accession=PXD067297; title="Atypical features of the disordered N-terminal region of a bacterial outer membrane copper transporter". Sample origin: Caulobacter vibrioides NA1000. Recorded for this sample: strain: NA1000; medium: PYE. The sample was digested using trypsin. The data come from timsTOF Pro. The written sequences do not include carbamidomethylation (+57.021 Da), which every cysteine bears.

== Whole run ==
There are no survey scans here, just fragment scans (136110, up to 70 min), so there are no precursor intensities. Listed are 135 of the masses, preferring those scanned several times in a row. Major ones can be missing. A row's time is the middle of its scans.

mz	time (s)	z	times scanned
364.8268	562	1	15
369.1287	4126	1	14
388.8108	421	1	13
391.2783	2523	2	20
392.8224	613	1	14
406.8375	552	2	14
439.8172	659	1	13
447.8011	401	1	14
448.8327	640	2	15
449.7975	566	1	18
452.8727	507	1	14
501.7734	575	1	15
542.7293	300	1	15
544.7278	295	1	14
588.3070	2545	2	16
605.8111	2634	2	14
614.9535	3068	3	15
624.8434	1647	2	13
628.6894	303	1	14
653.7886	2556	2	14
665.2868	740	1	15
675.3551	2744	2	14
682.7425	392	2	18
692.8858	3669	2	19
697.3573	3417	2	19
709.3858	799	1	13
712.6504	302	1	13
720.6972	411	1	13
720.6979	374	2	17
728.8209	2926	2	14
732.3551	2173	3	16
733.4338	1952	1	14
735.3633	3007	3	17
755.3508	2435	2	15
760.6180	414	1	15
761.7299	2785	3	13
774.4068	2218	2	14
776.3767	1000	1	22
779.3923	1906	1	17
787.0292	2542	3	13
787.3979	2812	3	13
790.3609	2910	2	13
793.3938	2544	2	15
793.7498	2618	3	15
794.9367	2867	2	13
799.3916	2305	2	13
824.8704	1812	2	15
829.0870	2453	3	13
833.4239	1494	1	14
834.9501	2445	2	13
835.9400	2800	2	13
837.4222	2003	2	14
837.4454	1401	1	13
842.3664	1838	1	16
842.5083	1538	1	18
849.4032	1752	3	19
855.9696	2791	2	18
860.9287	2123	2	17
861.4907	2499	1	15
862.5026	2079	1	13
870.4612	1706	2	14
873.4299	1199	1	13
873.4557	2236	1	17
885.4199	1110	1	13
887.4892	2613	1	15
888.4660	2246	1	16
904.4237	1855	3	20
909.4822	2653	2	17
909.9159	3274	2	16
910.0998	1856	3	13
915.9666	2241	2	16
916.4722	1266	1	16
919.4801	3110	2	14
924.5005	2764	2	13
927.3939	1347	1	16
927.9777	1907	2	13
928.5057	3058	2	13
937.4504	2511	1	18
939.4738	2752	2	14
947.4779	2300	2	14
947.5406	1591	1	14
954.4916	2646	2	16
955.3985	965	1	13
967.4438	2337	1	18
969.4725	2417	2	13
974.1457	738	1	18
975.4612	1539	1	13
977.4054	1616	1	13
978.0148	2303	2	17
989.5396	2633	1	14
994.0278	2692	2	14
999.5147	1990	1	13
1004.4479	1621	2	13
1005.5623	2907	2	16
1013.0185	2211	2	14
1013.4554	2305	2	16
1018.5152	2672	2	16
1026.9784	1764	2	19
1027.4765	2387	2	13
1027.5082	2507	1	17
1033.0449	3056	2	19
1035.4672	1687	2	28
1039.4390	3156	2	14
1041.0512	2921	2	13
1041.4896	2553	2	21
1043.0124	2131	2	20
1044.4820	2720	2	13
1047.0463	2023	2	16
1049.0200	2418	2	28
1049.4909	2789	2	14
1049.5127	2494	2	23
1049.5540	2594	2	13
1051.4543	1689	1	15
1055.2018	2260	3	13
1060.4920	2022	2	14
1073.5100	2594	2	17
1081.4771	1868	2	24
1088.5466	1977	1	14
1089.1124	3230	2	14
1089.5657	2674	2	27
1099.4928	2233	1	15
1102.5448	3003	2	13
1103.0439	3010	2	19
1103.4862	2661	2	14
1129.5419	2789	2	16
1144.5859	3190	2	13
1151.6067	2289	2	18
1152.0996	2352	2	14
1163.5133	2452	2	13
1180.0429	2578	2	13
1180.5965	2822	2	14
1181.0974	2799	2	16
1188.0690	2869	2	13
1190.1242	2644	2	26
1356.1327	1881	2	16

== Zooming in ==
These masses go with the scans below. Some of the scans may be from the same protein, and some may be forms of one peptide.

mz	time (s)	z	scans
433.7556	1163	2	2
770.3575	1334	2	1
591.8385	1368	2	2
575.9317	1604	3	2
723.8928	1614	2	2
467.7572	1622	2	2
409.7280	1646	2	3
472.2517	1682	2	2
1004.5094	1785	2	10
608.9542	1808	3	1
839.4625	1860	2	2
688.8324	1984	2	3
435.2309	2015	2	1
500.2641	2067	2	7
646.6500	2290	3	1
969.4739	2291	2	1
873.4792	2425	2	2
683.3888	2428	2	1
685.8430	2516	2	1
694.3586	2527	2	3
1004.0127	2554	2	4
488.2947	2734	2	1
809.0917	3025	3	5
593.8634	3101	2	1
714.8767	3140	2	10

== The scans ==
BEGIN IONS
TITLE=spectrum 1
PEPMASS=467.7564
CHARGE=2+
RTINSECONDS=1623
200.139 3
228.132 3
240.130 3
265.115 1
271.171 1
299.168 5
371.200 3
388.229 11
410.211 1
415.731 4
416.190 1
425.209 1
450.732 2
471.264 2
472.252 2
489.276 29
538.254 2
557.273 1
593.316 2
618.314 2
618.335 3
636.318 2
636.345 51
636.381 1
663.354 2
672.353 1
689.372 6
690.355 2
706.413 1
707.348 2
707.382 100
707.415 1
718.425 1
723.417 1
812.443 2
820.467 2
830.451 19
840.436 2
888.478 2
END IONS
Suggested sequence: NLAFTGGVR
Assignment confidence: confident
Assignments: 707.38 = y7, 636.35 = y6, 489.28 = y5, 388.23 = y4, 689.37 = y7-H2O, 299.17 = b3, 228.13 = b2, 371.20 = y4-NH3, 618.34 = y6-H2O, 200.14 = a2, 820.47 = y8, 690.36 = y7-NH3, 471.26 = y5-H2O, 472.25 = y5-NH3

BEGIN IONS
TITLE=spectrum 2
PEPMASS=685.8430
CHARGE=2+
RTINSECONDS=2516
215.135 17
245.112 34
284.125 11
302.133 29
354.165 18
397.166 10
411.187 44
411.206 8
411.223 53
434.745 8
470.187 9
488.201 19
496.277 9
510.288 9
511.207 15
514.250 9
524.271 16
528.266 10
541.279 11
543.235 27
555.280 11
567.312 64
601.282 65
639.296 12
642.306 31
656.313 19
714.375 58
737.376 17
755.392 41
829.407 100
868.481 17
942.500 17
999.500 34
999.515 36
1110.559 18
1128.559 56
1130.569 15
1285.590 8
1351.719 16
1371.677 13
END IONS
Suggested sequence: ELEGLDFGVTYK
Assignment confidence: confident
Assignments: 829.41 = y7, 567.31 = y5, 714.38 = y6, 1128.56 = y10, 411.22 = y3, 411.19 = b4-H2O, 999.52 = y9, 1110.56 = y10-H2O, 354.17 = b3-H2O, 942.50 = y8, 215.14 = a2, 524.27 = b5-H2O, 639.30 = b6-H2O, 510.29 = y4

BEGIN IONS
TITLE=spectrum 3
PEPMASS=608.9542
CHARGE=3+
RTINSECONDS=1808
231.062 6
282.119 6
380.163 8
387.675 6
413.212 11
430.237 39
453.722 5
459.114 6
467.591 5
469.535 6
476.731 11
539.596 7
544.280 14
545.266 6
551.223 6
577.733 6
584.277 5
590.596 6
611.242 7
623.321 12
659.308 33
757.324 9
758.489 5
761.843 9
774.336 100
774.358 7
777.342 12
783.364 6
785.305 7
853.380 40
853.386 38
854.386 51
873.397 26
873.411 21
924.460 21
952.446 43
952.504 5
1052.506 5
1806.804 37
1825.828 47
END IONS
Suggested sequence: VWSHLDDVVDDNPASR
Assignment confidence: probable
Assignments: 774.34 = y7, 854.39 = y15-H2O 2+, 952.45 = b8, 430.24 = y4, 853.39 = b7, 659.31 = y6, 873.41 = y8, 924.46 = a8, 544.28 = y5, 623.32 = b5, 476.73 = b8 2+, 413.21 = y4-NH3, 761.84 = y14-NH3 2+, 757.32 = y7-NH3, 387.68 = y7 2+, 231.06 = int(DD)

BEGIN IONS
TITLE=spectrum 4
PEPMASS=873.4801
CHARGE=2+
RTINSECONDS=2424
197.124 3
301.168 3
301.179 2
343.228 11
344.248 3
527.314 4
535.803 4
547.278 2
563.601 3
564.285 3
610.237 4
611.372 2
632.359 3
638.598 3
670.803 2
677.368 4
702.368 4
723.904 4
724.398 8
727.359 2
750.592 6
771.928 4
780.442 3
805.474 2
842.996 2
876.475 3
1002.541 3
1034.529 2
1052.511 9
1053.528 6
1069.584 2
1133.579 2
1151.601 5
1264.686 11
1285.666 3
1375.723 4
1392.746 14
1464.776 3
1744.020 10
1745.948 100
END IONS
Suggested sequence: WLYTIKPDDISAPVK
Assignment confidence: possible
Assignments: 1745.95 = p, 343.23 = y3, 723.90 = y13 2+, 771.93 = y14-NH3 2+, 702.37 = b12 2+, 677.37 = b5, 780.44 = y14 2+, 564.29 = b4, 805.47 = b6, 1069.58 = y10

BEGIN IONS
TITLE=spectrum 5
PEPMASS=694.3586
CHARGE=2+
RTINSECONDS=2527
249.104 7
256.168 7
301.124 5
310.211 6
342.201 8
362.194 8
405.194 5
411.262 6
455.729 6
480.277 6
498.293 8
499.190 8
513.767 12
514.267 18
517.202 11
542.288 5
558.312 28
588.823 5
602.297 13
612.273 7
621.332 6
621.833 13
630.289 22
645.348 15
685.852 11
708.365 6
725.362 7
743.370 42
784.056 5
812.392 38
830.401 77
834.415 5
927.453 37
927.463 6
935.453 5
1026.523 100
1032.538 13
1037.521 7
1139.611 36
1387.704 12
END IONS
Suggested sequence: HYDTILSPVITE
Assignment confidence: confident
Assignments: 1026.52 = b9, 830.40 = b7, 743.37 = b6, 812.39 = b7-H2O, 927.45 = b8, 1139.61 = b10, 558.31 = y5, 630.29 = b5, 645.35 = y6, 513.77 = b9 2+, 1387.70 = p, 517.20 = b4, 685.85 = p-NH3 2+, 362.19 = y3, 499.19 = b4-H2O, 725.36 = b6-H2O, 249.10 = y2, 612.27 = b5-H2O, 411.26 = int(ILSP), 310.21 = int(PVI), 301.12 = b2

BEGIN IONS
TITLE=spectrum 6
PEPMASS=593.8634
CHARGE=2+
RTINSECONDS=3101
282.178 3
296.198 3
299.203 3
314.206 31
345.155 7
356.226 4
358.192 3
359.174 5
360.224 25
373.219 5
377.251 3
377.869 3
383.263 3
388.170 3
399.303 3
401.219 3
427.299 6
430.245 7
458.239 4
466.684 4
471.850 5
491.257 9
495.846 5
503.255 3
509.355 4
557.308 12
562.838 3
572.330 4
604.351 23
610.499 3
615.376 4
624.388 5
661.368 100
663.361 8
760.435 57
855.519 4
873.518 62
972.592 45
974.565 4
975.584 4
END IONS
Suggested sequence: TIVLVGLMGVGK
Assignment confidence: confident
Assignments: 661.37 = y7, 873.52 = y9, 760.44 = y8, 972.59 = y10, 314.21 = b3, 360.22 = y4, 604.35 = y6, 491.26 = y5, 359.17 = int(GLMG), 383.26 = int(LVGL), 296.20 = b3-H2O, 401.22 = int(VGLM)

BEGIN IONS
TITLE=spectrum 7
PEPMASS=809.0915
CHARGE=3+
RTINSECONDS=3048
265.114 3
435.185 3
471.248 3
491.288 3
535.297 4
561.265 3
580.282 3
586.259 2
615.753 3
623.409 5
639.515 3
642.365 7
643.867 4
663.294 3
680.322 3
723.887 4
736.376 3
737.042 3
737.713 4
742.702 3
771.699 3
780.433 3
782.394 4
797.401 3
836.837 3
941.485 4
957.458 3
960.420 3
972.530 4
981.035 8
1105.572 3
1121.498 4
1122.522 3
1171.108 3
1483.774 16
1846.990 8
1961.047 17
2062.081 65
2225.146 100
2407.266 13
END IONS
Suggested sequence: SLYTNTWLYTIKPDDISAPVK
Assignment confidence: confident
Assignments: 2225.15 = y19, 2062.08 = y18, 1961.05 = y17, 981.04 = y17 2+, 1846.99 = y16, 642.37 = y12 2+, 941.49 = y9, 535.30 = y10 2+, 723.89 = y13 2+, 561.27 = b5-H2O, 680.32 = b6, 471.25 = y9 2+, 780.43 = y14 2+, 491.29 = int(LYTI), 663.29 = b6-NH3

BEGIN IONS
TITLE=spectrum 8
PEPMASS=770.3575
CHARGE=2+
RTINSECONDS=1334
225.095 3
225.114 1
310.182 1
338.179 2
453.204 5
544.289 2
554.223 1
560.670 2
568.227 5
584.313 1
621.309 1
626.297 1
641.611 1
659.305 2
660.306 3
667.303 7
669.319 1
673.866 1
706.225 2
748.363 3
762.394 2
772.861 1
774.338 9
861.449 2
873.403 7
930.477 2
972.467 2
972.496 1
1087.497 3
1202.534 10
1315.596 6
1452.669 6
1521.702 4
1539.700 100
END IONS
Against scan 3, this peptide measures about 285.14 Da lighter. Recurring here: that scan's y5, y6, y7 and y8. Shifted by that mass: scan 3's b5 to 338.18 (b3 here), b8 to 667.30 (b6 here).
Suggested sequence: SHLDDVVDDNPASR
Assignment confidence: confident
Assignments: 1539.70 = p, 1202.53 = y11, 774.34 = y7, 667.30 = b6, 873.40 = y8, 1452.67 = y13, 1315.60 = y12, 568.23 = b5, 453.20 = b4, 225.10 = b2, 1087.50 = y10, 748.36 = b7-H2O, 972.47 = y9, 659.31 = y6, 338.18 = b3, 544.29 = y5, 310.18 = a3

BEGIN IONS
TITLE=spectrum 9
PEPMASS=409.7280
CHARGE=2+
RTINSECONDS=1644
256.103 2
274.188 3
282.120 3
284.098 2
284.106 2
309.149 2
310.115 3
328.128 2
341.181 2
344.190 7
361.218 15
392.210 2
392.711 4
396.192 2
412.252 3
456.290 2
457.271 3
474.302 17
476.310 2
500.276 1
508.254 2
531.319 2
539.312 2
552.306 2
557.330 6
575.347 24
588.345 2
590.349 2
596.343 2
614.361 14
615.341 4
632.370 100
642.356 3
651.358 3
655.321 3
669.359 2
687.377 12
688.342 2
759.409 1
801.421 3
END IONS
Suggested sequence: WGTLSVR
Assignment confidence: confident
Assignments: 632.37 = y6, 575.35 = y5, 474.30 = y4, 361.22 = y3, 614.36 = y6-H2O, 344.19 = y3-NH3, 615.34 = y6-NH3, 274.19 = y2, 457.27 = y4-NH3, 456.29 = y4-H2O

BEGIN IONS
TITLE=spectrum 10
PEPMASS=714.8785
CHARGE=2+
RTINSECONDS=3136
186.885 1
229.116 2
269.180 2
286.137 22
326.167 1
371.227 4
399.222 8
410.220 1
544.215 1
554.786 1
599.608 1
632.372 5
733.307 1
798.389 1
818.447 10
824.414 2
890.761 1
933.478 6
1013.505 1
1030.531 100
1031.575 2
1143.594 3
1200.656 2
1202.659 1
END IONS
Suggested sequence: DLGLPDWGTLSVR
Assignment confidence: confident
Assignments: 1030.53 = y9, 286.14 = b3, 818.45 = y7, 399.22 = b4, 933.48 = y8, 632.37 = y6, 371.23 = a4, 1143.59 = y10, 229.12 = b2, 1200.66 = y11, 326.17 = int(LPD), 1013.51 = y9-NH3

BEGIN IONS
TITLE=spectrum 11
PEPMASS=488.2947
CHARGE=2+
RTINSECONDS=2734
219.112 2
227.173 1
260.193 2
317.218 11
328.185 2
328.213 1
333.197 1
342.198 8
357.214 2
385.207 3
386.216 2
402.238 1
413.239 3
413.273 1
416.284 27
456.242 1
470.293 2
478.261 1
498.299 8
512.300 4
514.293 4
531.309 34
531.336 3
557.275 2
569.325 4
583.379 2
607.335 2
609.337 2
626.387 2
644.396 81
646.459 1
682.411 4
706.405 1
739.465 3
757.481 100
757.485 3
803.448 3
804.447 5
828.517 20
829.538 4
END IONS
Suggested sequence: not identified

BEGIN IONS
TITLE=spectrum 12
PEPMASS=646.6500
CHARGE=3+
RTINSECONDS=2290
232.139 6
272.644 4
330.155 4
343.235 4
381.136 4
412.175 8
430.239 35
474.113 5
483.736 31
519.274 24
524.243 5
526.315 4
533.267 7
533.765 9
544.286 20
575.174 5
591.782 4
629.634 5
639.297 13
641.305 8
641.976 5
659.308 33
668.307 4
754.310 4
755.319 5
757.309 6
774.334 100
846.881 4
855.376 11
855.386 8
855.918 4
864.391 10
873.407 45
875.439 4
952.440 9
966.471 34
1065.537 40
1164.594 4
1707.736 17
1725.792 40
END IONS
Compared with scan 3, the neutral mass is about 113.09 Da heavier. The peaks in common include that scan's y4, y5, y6, y7 and y8. Shifted by that mass, divided by the ion's charge: scan 3's b7 to 966.47 (b8 here), b8 to 1065.54 (b9 here), b8 2+ to 533.27 (b9 2+ here).
Suggested sequence: LVWSHLDDVVDDNPASR
Assignment confidence: probable
Assignments: 774.33 = y7, 873.41 = y8, 1725.79 = y15, 1065.54 = b9, 430.24 = y4, 966.47 = b8, 659.31 = y6, 483.74 = b8 2+, 544.29 = y5, 533.77 = b9 2+ M+1, 641.31 = y6-H2O, 855.39 = y8-H2O, 533.27 = b9 2+, 757.31 = y7-NH3, 272.64 = y5 2+, 330.16 = y6 2+, 1164.59 = b10

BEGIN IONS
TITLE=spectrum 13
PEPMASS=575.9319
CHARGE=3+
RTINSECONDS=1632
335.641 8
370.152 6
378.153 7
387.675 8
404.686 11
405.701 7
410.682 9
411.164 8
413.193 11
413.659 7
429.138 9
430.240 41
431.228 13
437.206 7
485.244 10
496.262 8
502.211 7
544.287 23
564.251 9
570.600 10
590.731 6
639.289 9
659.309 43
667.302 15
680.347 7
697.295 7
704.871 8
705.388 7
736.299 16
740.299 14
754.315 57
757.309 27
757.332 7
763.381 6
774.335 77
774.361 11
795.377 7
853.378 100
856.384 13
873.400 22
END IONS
Compared with scan 3, the neutral mass is about 99.07 Da lighter. The peaks in common include that scan's y4, y5, y6, y7, y7 2+ and y8. Shifted by that mass: scan 3's b7 to 754.32 (b6 here), b8 to 853.38 (b7 here).
Suggested sequence: WSHLDDVVDDNPASR
Assignment confidence: confident
Assignments: 853.38 = b7, 774.34 = y7, 754.32 = b6, 659.31 = y6, 430.24 = y4, 757.31 = y7-NH3, 544.29 = y5, 873.40 = y8, 736.30 = b6-H2O, 856.38 = y8-NH3, 639.29 = b5, 387.68 = y7 2+, 697.30 = b12 2+, 437.21 = y8 2+

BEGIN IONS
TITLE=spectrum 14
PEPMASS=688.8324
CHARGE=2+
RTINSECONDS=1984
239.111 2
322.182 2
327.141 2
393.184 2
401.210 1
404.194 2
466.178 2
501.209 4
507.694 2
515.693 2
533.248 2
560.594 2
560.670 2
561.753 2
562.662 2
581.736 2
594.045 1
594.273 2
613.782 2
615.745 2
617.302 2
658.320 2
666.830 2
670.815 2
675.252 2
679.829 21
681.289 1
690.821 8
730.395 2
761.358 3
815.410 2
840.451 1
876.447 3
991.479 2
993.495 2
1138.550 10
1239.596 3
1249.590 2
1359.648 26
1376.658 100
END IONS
Suggested sequence: HTFDFLTNPER
Assignment confidence: confident
Assignments: 1376.66 = p, 679.83 = p-H2O 2+, 1138.55 = y9, 501.21 = b4, 1239.60 = y10, 761.36 = b6, 876.45 = y7, 239.11 = b2, 991.48 = y8, 401.21 = y3

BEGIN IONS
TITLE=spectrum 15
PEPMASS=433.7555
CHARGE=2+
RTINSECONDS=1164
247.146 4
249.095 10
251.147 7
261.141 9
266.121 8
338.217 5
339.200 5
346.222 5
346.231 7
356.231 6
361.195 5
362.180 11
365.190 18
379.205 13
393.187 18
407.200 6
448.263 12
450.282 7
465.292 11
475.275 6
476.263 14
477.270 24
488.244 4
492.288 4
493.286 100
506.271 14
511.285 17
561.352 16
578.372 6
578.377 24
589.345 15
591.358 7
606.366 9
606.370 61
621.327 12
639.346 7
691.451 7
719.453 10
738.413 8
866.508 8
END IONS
Suggested sequence: KVQHLLE
Assignment confidence: confident
Assignments: 493.29 = b4, 606.37 = b5, 578.38 = a5, 365.19 = int(VQH), 511.29 = y4, 589.35 = b5-NH3, 476.26 = b4-NH3, 379.21 = int(QHL), 621.33 = y5-H2O, 465.29 = a4, 719.45 = b6, 261.14 = y2, 866.51 = p, 738.41 = y6, 266.12 = int(QH), 251.15 = int(HL), 639.35 = y5, 475.28 = b4-H2O, 356.23 = b3, 338.22 = b3-H2O, 361.20 = y6-NH3 2+, 339.20 = b3-NH3, 247.15 = b4 2+, 492.29 = int(QHLL)

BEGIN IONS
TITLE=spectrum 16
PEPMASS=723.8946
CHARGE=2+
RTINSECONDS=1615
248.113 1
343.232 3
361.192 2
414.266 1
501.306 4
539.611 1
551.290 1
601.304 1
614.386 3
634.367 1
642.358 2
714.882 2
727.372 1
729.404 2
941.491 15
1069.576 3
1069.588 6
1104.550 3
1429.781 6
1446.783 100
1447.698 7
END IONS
Suggested sequence: YTIKPDDISAPVK
Assignment confidence: confident
Assignments: 1446.78 = p, 941.49 = y9, 1069.59 = y10, 501.31 = y5, 343.23 = y3, 614.39 = y6, 1104.55 = b10, 642.36 = y12 2+, 714.88 = p-H2O 2+, 729.40 = y7, 414.27 = y4, 601.30 = b11 2+

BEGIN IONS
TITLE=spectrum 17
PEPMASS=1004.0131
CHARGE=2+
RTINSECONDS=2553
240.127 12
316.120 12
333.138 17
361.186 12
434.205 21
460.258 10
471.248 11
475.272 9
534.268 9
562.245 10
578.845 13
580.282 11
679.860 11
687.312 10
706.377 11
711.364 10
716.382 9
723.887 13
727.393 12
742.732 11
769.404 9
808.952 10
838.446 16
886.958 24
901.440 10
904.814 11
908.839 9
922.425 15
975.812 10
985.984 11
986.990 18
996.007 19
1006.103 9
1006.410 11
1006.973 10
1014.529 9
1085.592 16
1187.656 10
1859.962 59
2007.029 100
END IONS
Suggested sequence: LLDEPPHVLATGGGAFVNAE
Assignment confidence: possible
Assignments: 1859.96 = b19, 333.14 = y3, 1085.59 = b10, 922.43 = y10, 316.12 = y3-NH3, 361.19 = int(FVN), 471.25 = b4, 711.36 = y15-H2O 2+, 562.25 = y5-NH3

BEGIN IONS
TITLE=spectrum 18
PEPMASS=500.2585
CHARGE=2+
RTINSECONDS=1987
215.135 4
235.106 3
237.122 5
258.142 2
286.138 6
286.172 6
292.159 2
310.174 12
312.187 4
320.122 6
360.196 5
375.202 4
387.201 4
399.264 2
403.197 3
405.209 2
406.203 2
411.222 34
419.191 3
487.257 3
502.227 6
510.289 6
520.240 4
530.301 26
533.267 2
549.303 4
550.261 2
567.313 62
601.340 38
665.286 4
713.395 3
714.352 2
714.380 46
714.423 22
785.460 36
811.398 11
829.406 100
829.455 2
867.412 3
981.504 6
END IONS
Relative to scan 2, this peptide measures about 371.17 Da lighter. The peaks in common include scan 2's y3, y4, y5, y6 and y7.
Suggested sequence: GLDFGVTYK
Assignment confidence: confident
Assignments: 829.41 = y7, 567.31 = y5, 714.38 = y6, 411.22 = y3, 310.17 = y2, 811.40 = y7-H2O, 510.29 = y4, 286.14 = b3, 320.12 = int(DFG), 549.30 = y5-H2O, 419.19 = int(DFGV), 258.14 = a3, 406.20 = y7-H2O 2+, 405.21 = int(FGVT)

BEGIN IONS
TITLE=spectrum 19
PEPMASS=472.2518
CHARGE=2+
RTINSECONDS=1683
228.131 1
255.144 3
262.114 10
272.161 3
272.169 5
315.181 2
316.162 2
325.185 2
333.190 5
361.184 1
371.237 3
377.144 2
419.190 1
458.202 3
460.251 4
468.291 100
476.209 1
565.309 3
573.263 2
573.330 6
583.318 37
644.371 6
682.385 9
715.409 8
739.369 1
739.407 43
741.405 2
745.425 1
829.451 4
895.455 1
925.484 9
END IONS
Suggested sequence: GFGVN[Deamidated]PVPR
Assignment confidence: confident
Assignments: 468.29 = y4, 739.41 = y7, 583.32 = y5, 262.11 = b3, 682.39 = y6, 333.19 = a4, 272.17 = y2, 255.14 = y2-NH3, 458.20 = b5-H2O, 371.24 = y3, 573.26 = b6, 361.18 = b4, 419.19 = int(FGVN[Deamidated]), 476.21 = b5

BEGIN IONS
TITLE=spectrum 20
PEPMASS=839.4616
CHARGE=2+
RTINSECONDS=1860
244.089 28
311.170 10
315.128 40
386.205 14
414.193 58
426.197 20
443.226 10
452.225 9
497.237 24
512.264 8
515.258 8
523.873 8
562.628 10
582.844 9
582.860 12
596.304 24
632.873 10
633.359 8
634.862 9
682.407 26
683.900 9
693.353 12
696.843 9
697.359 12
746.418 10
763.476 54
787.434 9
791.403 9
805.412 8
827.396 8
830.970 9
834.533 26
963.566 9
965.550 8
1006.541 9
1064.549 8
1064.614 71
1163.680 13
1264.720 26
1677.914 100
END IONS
Suggested sequence: DAGAVTVTEAPHGVLLK
Assignment confidence: confident
Assignments: 1677.91 = p, 1064.61 = y10, 414.19 = b5, 763.48 = y7, 315.13 = b4, 244.09 = b3, 834.53 = y8, 1264.72 = y12, 682.41 = y13 2+, 596.30 = b7-H2O, 497.24 = b6-H2O, 386.21 = a5, 1163.68 = y11, 697.36 = b8-H2O, 746.42 = y15 2+, 632.87 = y12 2+, 963.57 = y9

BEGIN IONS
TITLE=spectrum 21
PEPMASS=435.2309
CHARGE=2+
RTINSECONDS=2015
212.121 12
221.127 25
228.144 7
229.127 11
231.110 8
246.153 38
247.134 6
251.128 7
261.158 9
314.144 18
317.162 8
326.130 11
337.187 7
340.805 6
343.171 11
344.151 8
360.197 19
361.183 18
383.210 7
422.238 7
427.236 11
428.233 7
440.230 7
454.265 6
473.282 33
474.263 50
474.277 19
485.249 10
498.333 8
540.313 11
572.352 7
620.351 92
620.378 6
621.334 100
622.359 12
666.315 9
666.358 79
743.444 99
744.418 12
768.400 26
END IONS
Suggested sequence: TFFLN[Deamidated]AR
Assignment confidence: confident
Assignments: 621.33 = y5, 474.26 = y4, 246.15 = y2, 768.40 = y6, 221.13 = a2, 361.18 = y3, 229.13 = y2-NH3, 343.17 = y3-H2O, 344.15 = y3-NH3, 231.11 = b2-H2O, 228.14 = y2-H2O

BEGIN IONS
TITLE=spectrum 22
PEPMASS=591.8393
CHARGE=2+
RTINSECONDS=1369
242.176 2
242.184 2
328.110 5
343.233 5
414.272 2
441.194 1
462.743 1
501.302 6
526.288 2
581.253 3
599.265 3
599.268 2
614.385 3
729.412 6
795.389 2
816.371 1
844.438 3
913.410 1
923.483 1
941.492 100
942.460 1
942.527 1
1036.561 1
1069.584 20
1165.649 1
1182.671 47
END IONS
Relative to scan 16, this peptide measures about 264.11 Da lighter. Shared peaks include scan 16's y3, y4, y5, y6, y7, y9 and y10.
Suggested sequence: IKPDDISAPVK
Assignment confidence: confident
Assignments: 941.49 = y9, 1182.67 = p, 1069.58 = y10, 501.30 = y5, 729.41 = y7, 343.23 = y3, 599.27 = int(PDDISA), 844.44 = y8, 614.39 = y6, 242.18 = b2, 414.27 = y4, 526.29 = y10-H2O 2+, 923.48 = y9-H2O, 1036.56 = b10, 441.19 = int(PDDI)

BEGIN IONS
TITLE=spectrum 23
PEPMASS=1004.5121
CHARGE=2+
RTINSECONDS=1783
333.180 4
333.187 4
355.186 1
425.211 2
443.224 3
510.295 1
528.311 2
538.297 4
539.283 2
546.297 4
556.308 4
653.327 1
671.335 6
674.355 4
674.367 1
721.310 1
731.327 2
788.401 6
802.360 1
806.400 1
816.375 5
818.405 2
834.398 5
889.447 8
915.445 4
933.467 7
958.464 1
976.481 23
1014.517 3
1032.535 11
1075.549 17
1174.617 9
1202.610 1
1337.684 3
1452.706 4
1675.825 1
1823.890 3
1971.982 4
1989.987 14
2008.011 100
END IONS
Suggested sequence: LANGSIDYVVSTNQNVASR
Assignment confidence: confident
Assignments: 2008.01 = p, 976.48 = y9, 1075.55 = y10, 1032.54 = b10, 1174.62 = y11, 889.45 = y8, 933.47 = b9, 671.34 = b7, 788.40 = y7, 834.40 = b8, 1452.71 = y13, 538.30 = b6-H2O, 333.19 = y3, 546.30 = y5, 556.31 = b6, 674.36 = y6, 1014.52 = b10-H2O, 1823.89 = y17, 1337.68 = y12, 443.22 = b5, 539.28 = b6-NH3, 425.21 = b5-H2O, 528.31 = a6, 818.41 = y15-NH3 2+, 653.33 = b7-H2O, 1202.61 = b12-H2O, 806.40 = a8, 958.46 = y9-H2O, 1675.83 = b16

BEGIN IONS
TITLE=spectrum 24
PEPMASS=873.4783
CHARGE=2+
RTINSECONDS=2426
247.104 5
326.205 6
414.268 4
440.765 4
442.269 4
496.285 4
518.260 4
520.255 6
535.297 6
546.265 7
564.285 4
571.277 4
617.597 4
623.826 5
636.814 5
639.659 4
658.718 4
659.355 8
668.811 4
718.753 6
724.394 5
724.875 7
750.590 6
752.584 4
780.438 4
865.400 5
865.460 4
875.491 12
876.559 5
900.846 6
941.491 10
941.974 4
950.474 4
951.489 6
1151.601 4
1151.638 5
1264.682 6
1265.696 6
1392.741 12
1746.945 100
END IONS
Compared with scan 7, the neutral mass is about 679.31 Da lighter. Shared peaks include scan 7's y9, y10 2+ and y14 2+.
Suggested sequence: WLYTIKPDDISAPVK
Assignment confidence: probable
Assignments: 941.49 = y9, 659.36 = b5-H2O, 546.27 = b4-H2O, 535.30 = y10 2+, 1265.70 = y12-H2O, 326.21 = y3-NH3, 564.29 = b4, 780.44 = y14 2+, 414.27 = y4

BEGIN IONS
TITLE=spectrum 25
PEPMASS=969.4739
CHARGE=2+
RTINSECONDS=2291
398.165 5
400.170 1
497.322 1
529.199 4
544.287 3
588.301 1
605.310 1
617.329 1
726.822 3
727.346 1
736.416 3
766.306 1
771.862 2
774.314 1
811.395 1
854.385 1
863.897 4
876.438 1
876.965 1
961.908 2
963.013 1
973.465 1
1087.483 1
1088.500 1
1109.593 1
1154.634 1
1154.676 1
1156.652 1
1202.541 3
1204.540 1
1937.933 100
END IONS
Against scan 8, the neutral mass is about 398.23 Da heavier. The peaks in common include that scan's y5, y10 and y11. Shifted by that mass: scan 8's b3 to 736.42 (b6 here).
Suggested sequence: LVWSHLDDVVDDNPASR
Assignment confidence: possible
Assignments: 1937.93 = p, 544.29 = y5, 736.42 = b6, 1202.54 = y11, 605.31 = b5-H2O, 1087.48 = y10, 854.39 = y15-H2O 2+

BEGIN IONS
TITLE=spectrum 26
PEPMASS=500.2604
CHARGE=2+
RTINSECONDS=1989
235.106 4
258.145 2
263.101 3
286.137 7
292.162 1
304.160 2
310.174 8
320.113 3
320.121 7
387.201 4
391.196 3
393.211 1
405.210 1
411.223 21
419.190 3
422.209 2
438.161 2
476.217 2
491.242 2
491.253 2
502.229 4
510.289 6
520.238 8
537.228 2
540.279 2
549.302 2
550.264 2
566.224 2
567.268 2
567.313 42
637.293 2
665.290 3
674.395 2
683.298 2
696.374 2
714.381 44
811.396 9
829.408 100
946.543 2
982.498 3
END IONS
The same precursor as scan 18 and at about the same time. The peaks in common include that scan's b3, y2, y3, y4, y5, y6 and y7.
Suggested sequence: GLDFGVTYK
Assignment confidence: confident
Assignments: 829.41 = y7, 714.38 = y6, 567.31 = y5, 411.22 = y3, 811.40 = y7-H2O, 310.17 = y2, 286.14 = b3, 320.12 = int(DFG), 510.29 = y4, 235.11 = int(DF-CO), 419.19 = int(DFGV), 263.10 = int(DF), 491.25 = p-H2O 2+, 549.30 = y5-H2O, 258.15 = a3, 696.37 = y6-H2O, 393.21 = y3-H2O, 405.21 = int(FGVT), 292.16 = y2-H2O

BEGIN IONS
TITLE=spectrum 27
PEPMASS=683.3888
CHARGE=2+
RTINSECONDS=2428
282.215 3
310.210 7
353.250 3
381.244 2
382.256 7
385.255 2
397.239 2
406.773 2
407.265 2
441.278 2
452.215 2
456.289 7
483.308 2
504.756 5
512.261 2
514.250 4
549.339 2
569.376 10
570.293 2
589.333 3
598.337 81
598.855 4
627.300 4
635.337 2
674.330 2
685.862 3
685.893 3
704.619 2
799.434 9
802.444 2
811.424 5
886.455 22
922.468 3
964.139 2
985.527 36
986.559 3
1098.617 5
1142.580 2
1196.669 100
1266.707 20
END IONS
Suggested sequence: VAPIVSDDLAPLR
Assignment confidence: confident
Assignments: 598.34 = y11 2+, 985.53 = y9, 886.46 = y8, 1266.71 = y12, 569.38 = y5, 799.43 = y7, 310.21 = int(PIV), 456.29 = y4, 1098.62 = y10, 627.30 = int(PIVSDD), 589.33 = y11-H2O 2+, 385.26 = y3, 549.34 = b6-H2O, 381.24 = b4

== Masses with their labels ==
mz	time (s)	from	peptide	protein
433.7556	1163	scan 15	KVQHLLE	rpmD
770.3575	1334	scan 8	SHLDDVVDDNPASR	TonB-dependent receptor (A0A0H3CBS1)
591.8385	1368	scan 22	IKPDDISAPVK	TonB-dependent receptor (A0A0H3CBS1)
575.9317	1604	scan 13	WSHLDDVVDDNPASR	TonB-dependent receptor (A0A0H3CBS1)
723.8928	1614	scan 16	YTIKPDDISAPVK	TonB-dependent receptor (A0A0H3CBS1)
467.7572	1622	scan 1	NLAFTGGVR	TonB-dependent receptor (A0A0H3CBS1)
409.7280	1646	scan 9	WGTLSVR	TonB-dependent receptor (A0A0H3CBS1)
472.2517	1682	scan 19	GFGVN[Deamidated]PVPR	TonB-dependent receptor (A0A0H3CBS1)
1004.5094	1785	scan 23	LANGSIDYVVSTNQNVASR	TonB-dependent receptor (A0A0H3CBS1)
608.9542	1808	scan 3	VWSHLDDVVDDNPASR	TonB-dependent receptor (A0A0H3CBS1)
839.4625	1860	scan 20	DAGAVTVTEAPHGVLLK	sodC
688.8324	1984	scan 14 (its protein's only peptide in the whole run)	HTFDFLTNPER	ccmC (rests on one peptide)
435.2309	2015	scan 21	TFFLN[Deamidated]AR	TonB-dependent receptor (A0A0H3CBS1)
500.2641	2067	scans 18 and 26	GLDFGVTYK	TonB-dependent receptor (A0A0H3CBS1)
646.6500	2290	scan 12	LVWSHLDDVVDDNPASR	TonB-dependent receptor (A0A0H3CBS1)
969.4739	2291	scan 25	LVWSHLDDVVDDNPASR (uncertain)	TonB-dependent receptor (A0A0H3CBS1), if the peptide is right
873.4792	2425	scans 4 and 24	WLYTIKPDDISAPVK	TonB-dependent receptor (A0A0H3CBS1)
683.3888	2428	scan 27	VAPIVSDDLAPLR	aroK
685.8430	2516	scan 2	ELEGLDFGVTYK	TonB-dependent receptor (A0A0H3CBS1)
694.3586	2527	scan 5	HYDTILSPVITE	rplW
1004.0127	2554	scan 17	LLDEPPHVLATGGGAFVNAE (uncertain)	aroK, if the peptide is right
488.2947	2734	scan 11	unassigned	-
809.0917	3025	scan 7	SLYTNTWLYTIKPDDISAPVK	TonB-dependent receptor (A0A0H3CBS1)
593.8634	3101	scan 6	TIVLVGLMGVGK	aroK
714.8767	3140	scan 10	DLGLPDWGTLSVR	TonB-dependent receptor (A0A0H3CBS1)

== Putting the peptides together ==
- Scans 1, 2, 3, 7, 8, 9, 10, 12, 13, 16, 18, 19, 21, 22, 23, 24 and 26: 16 peptides of TonB-dependent receptor (CCNA_02910, A0A0H3CBS1). These scans cover residues 787-817, 822-855, 866-874, 892-908, 931-939 and 970-976 of its 979 residues. Scans 4 and 25 may belong here too.
- Scans 6 and 27: 2 peptides of Shikimate kinase (aroK, B8H331). These scans cover residues 18-30 and 33-44 of its 200 residues. Scan 17 may belong here too.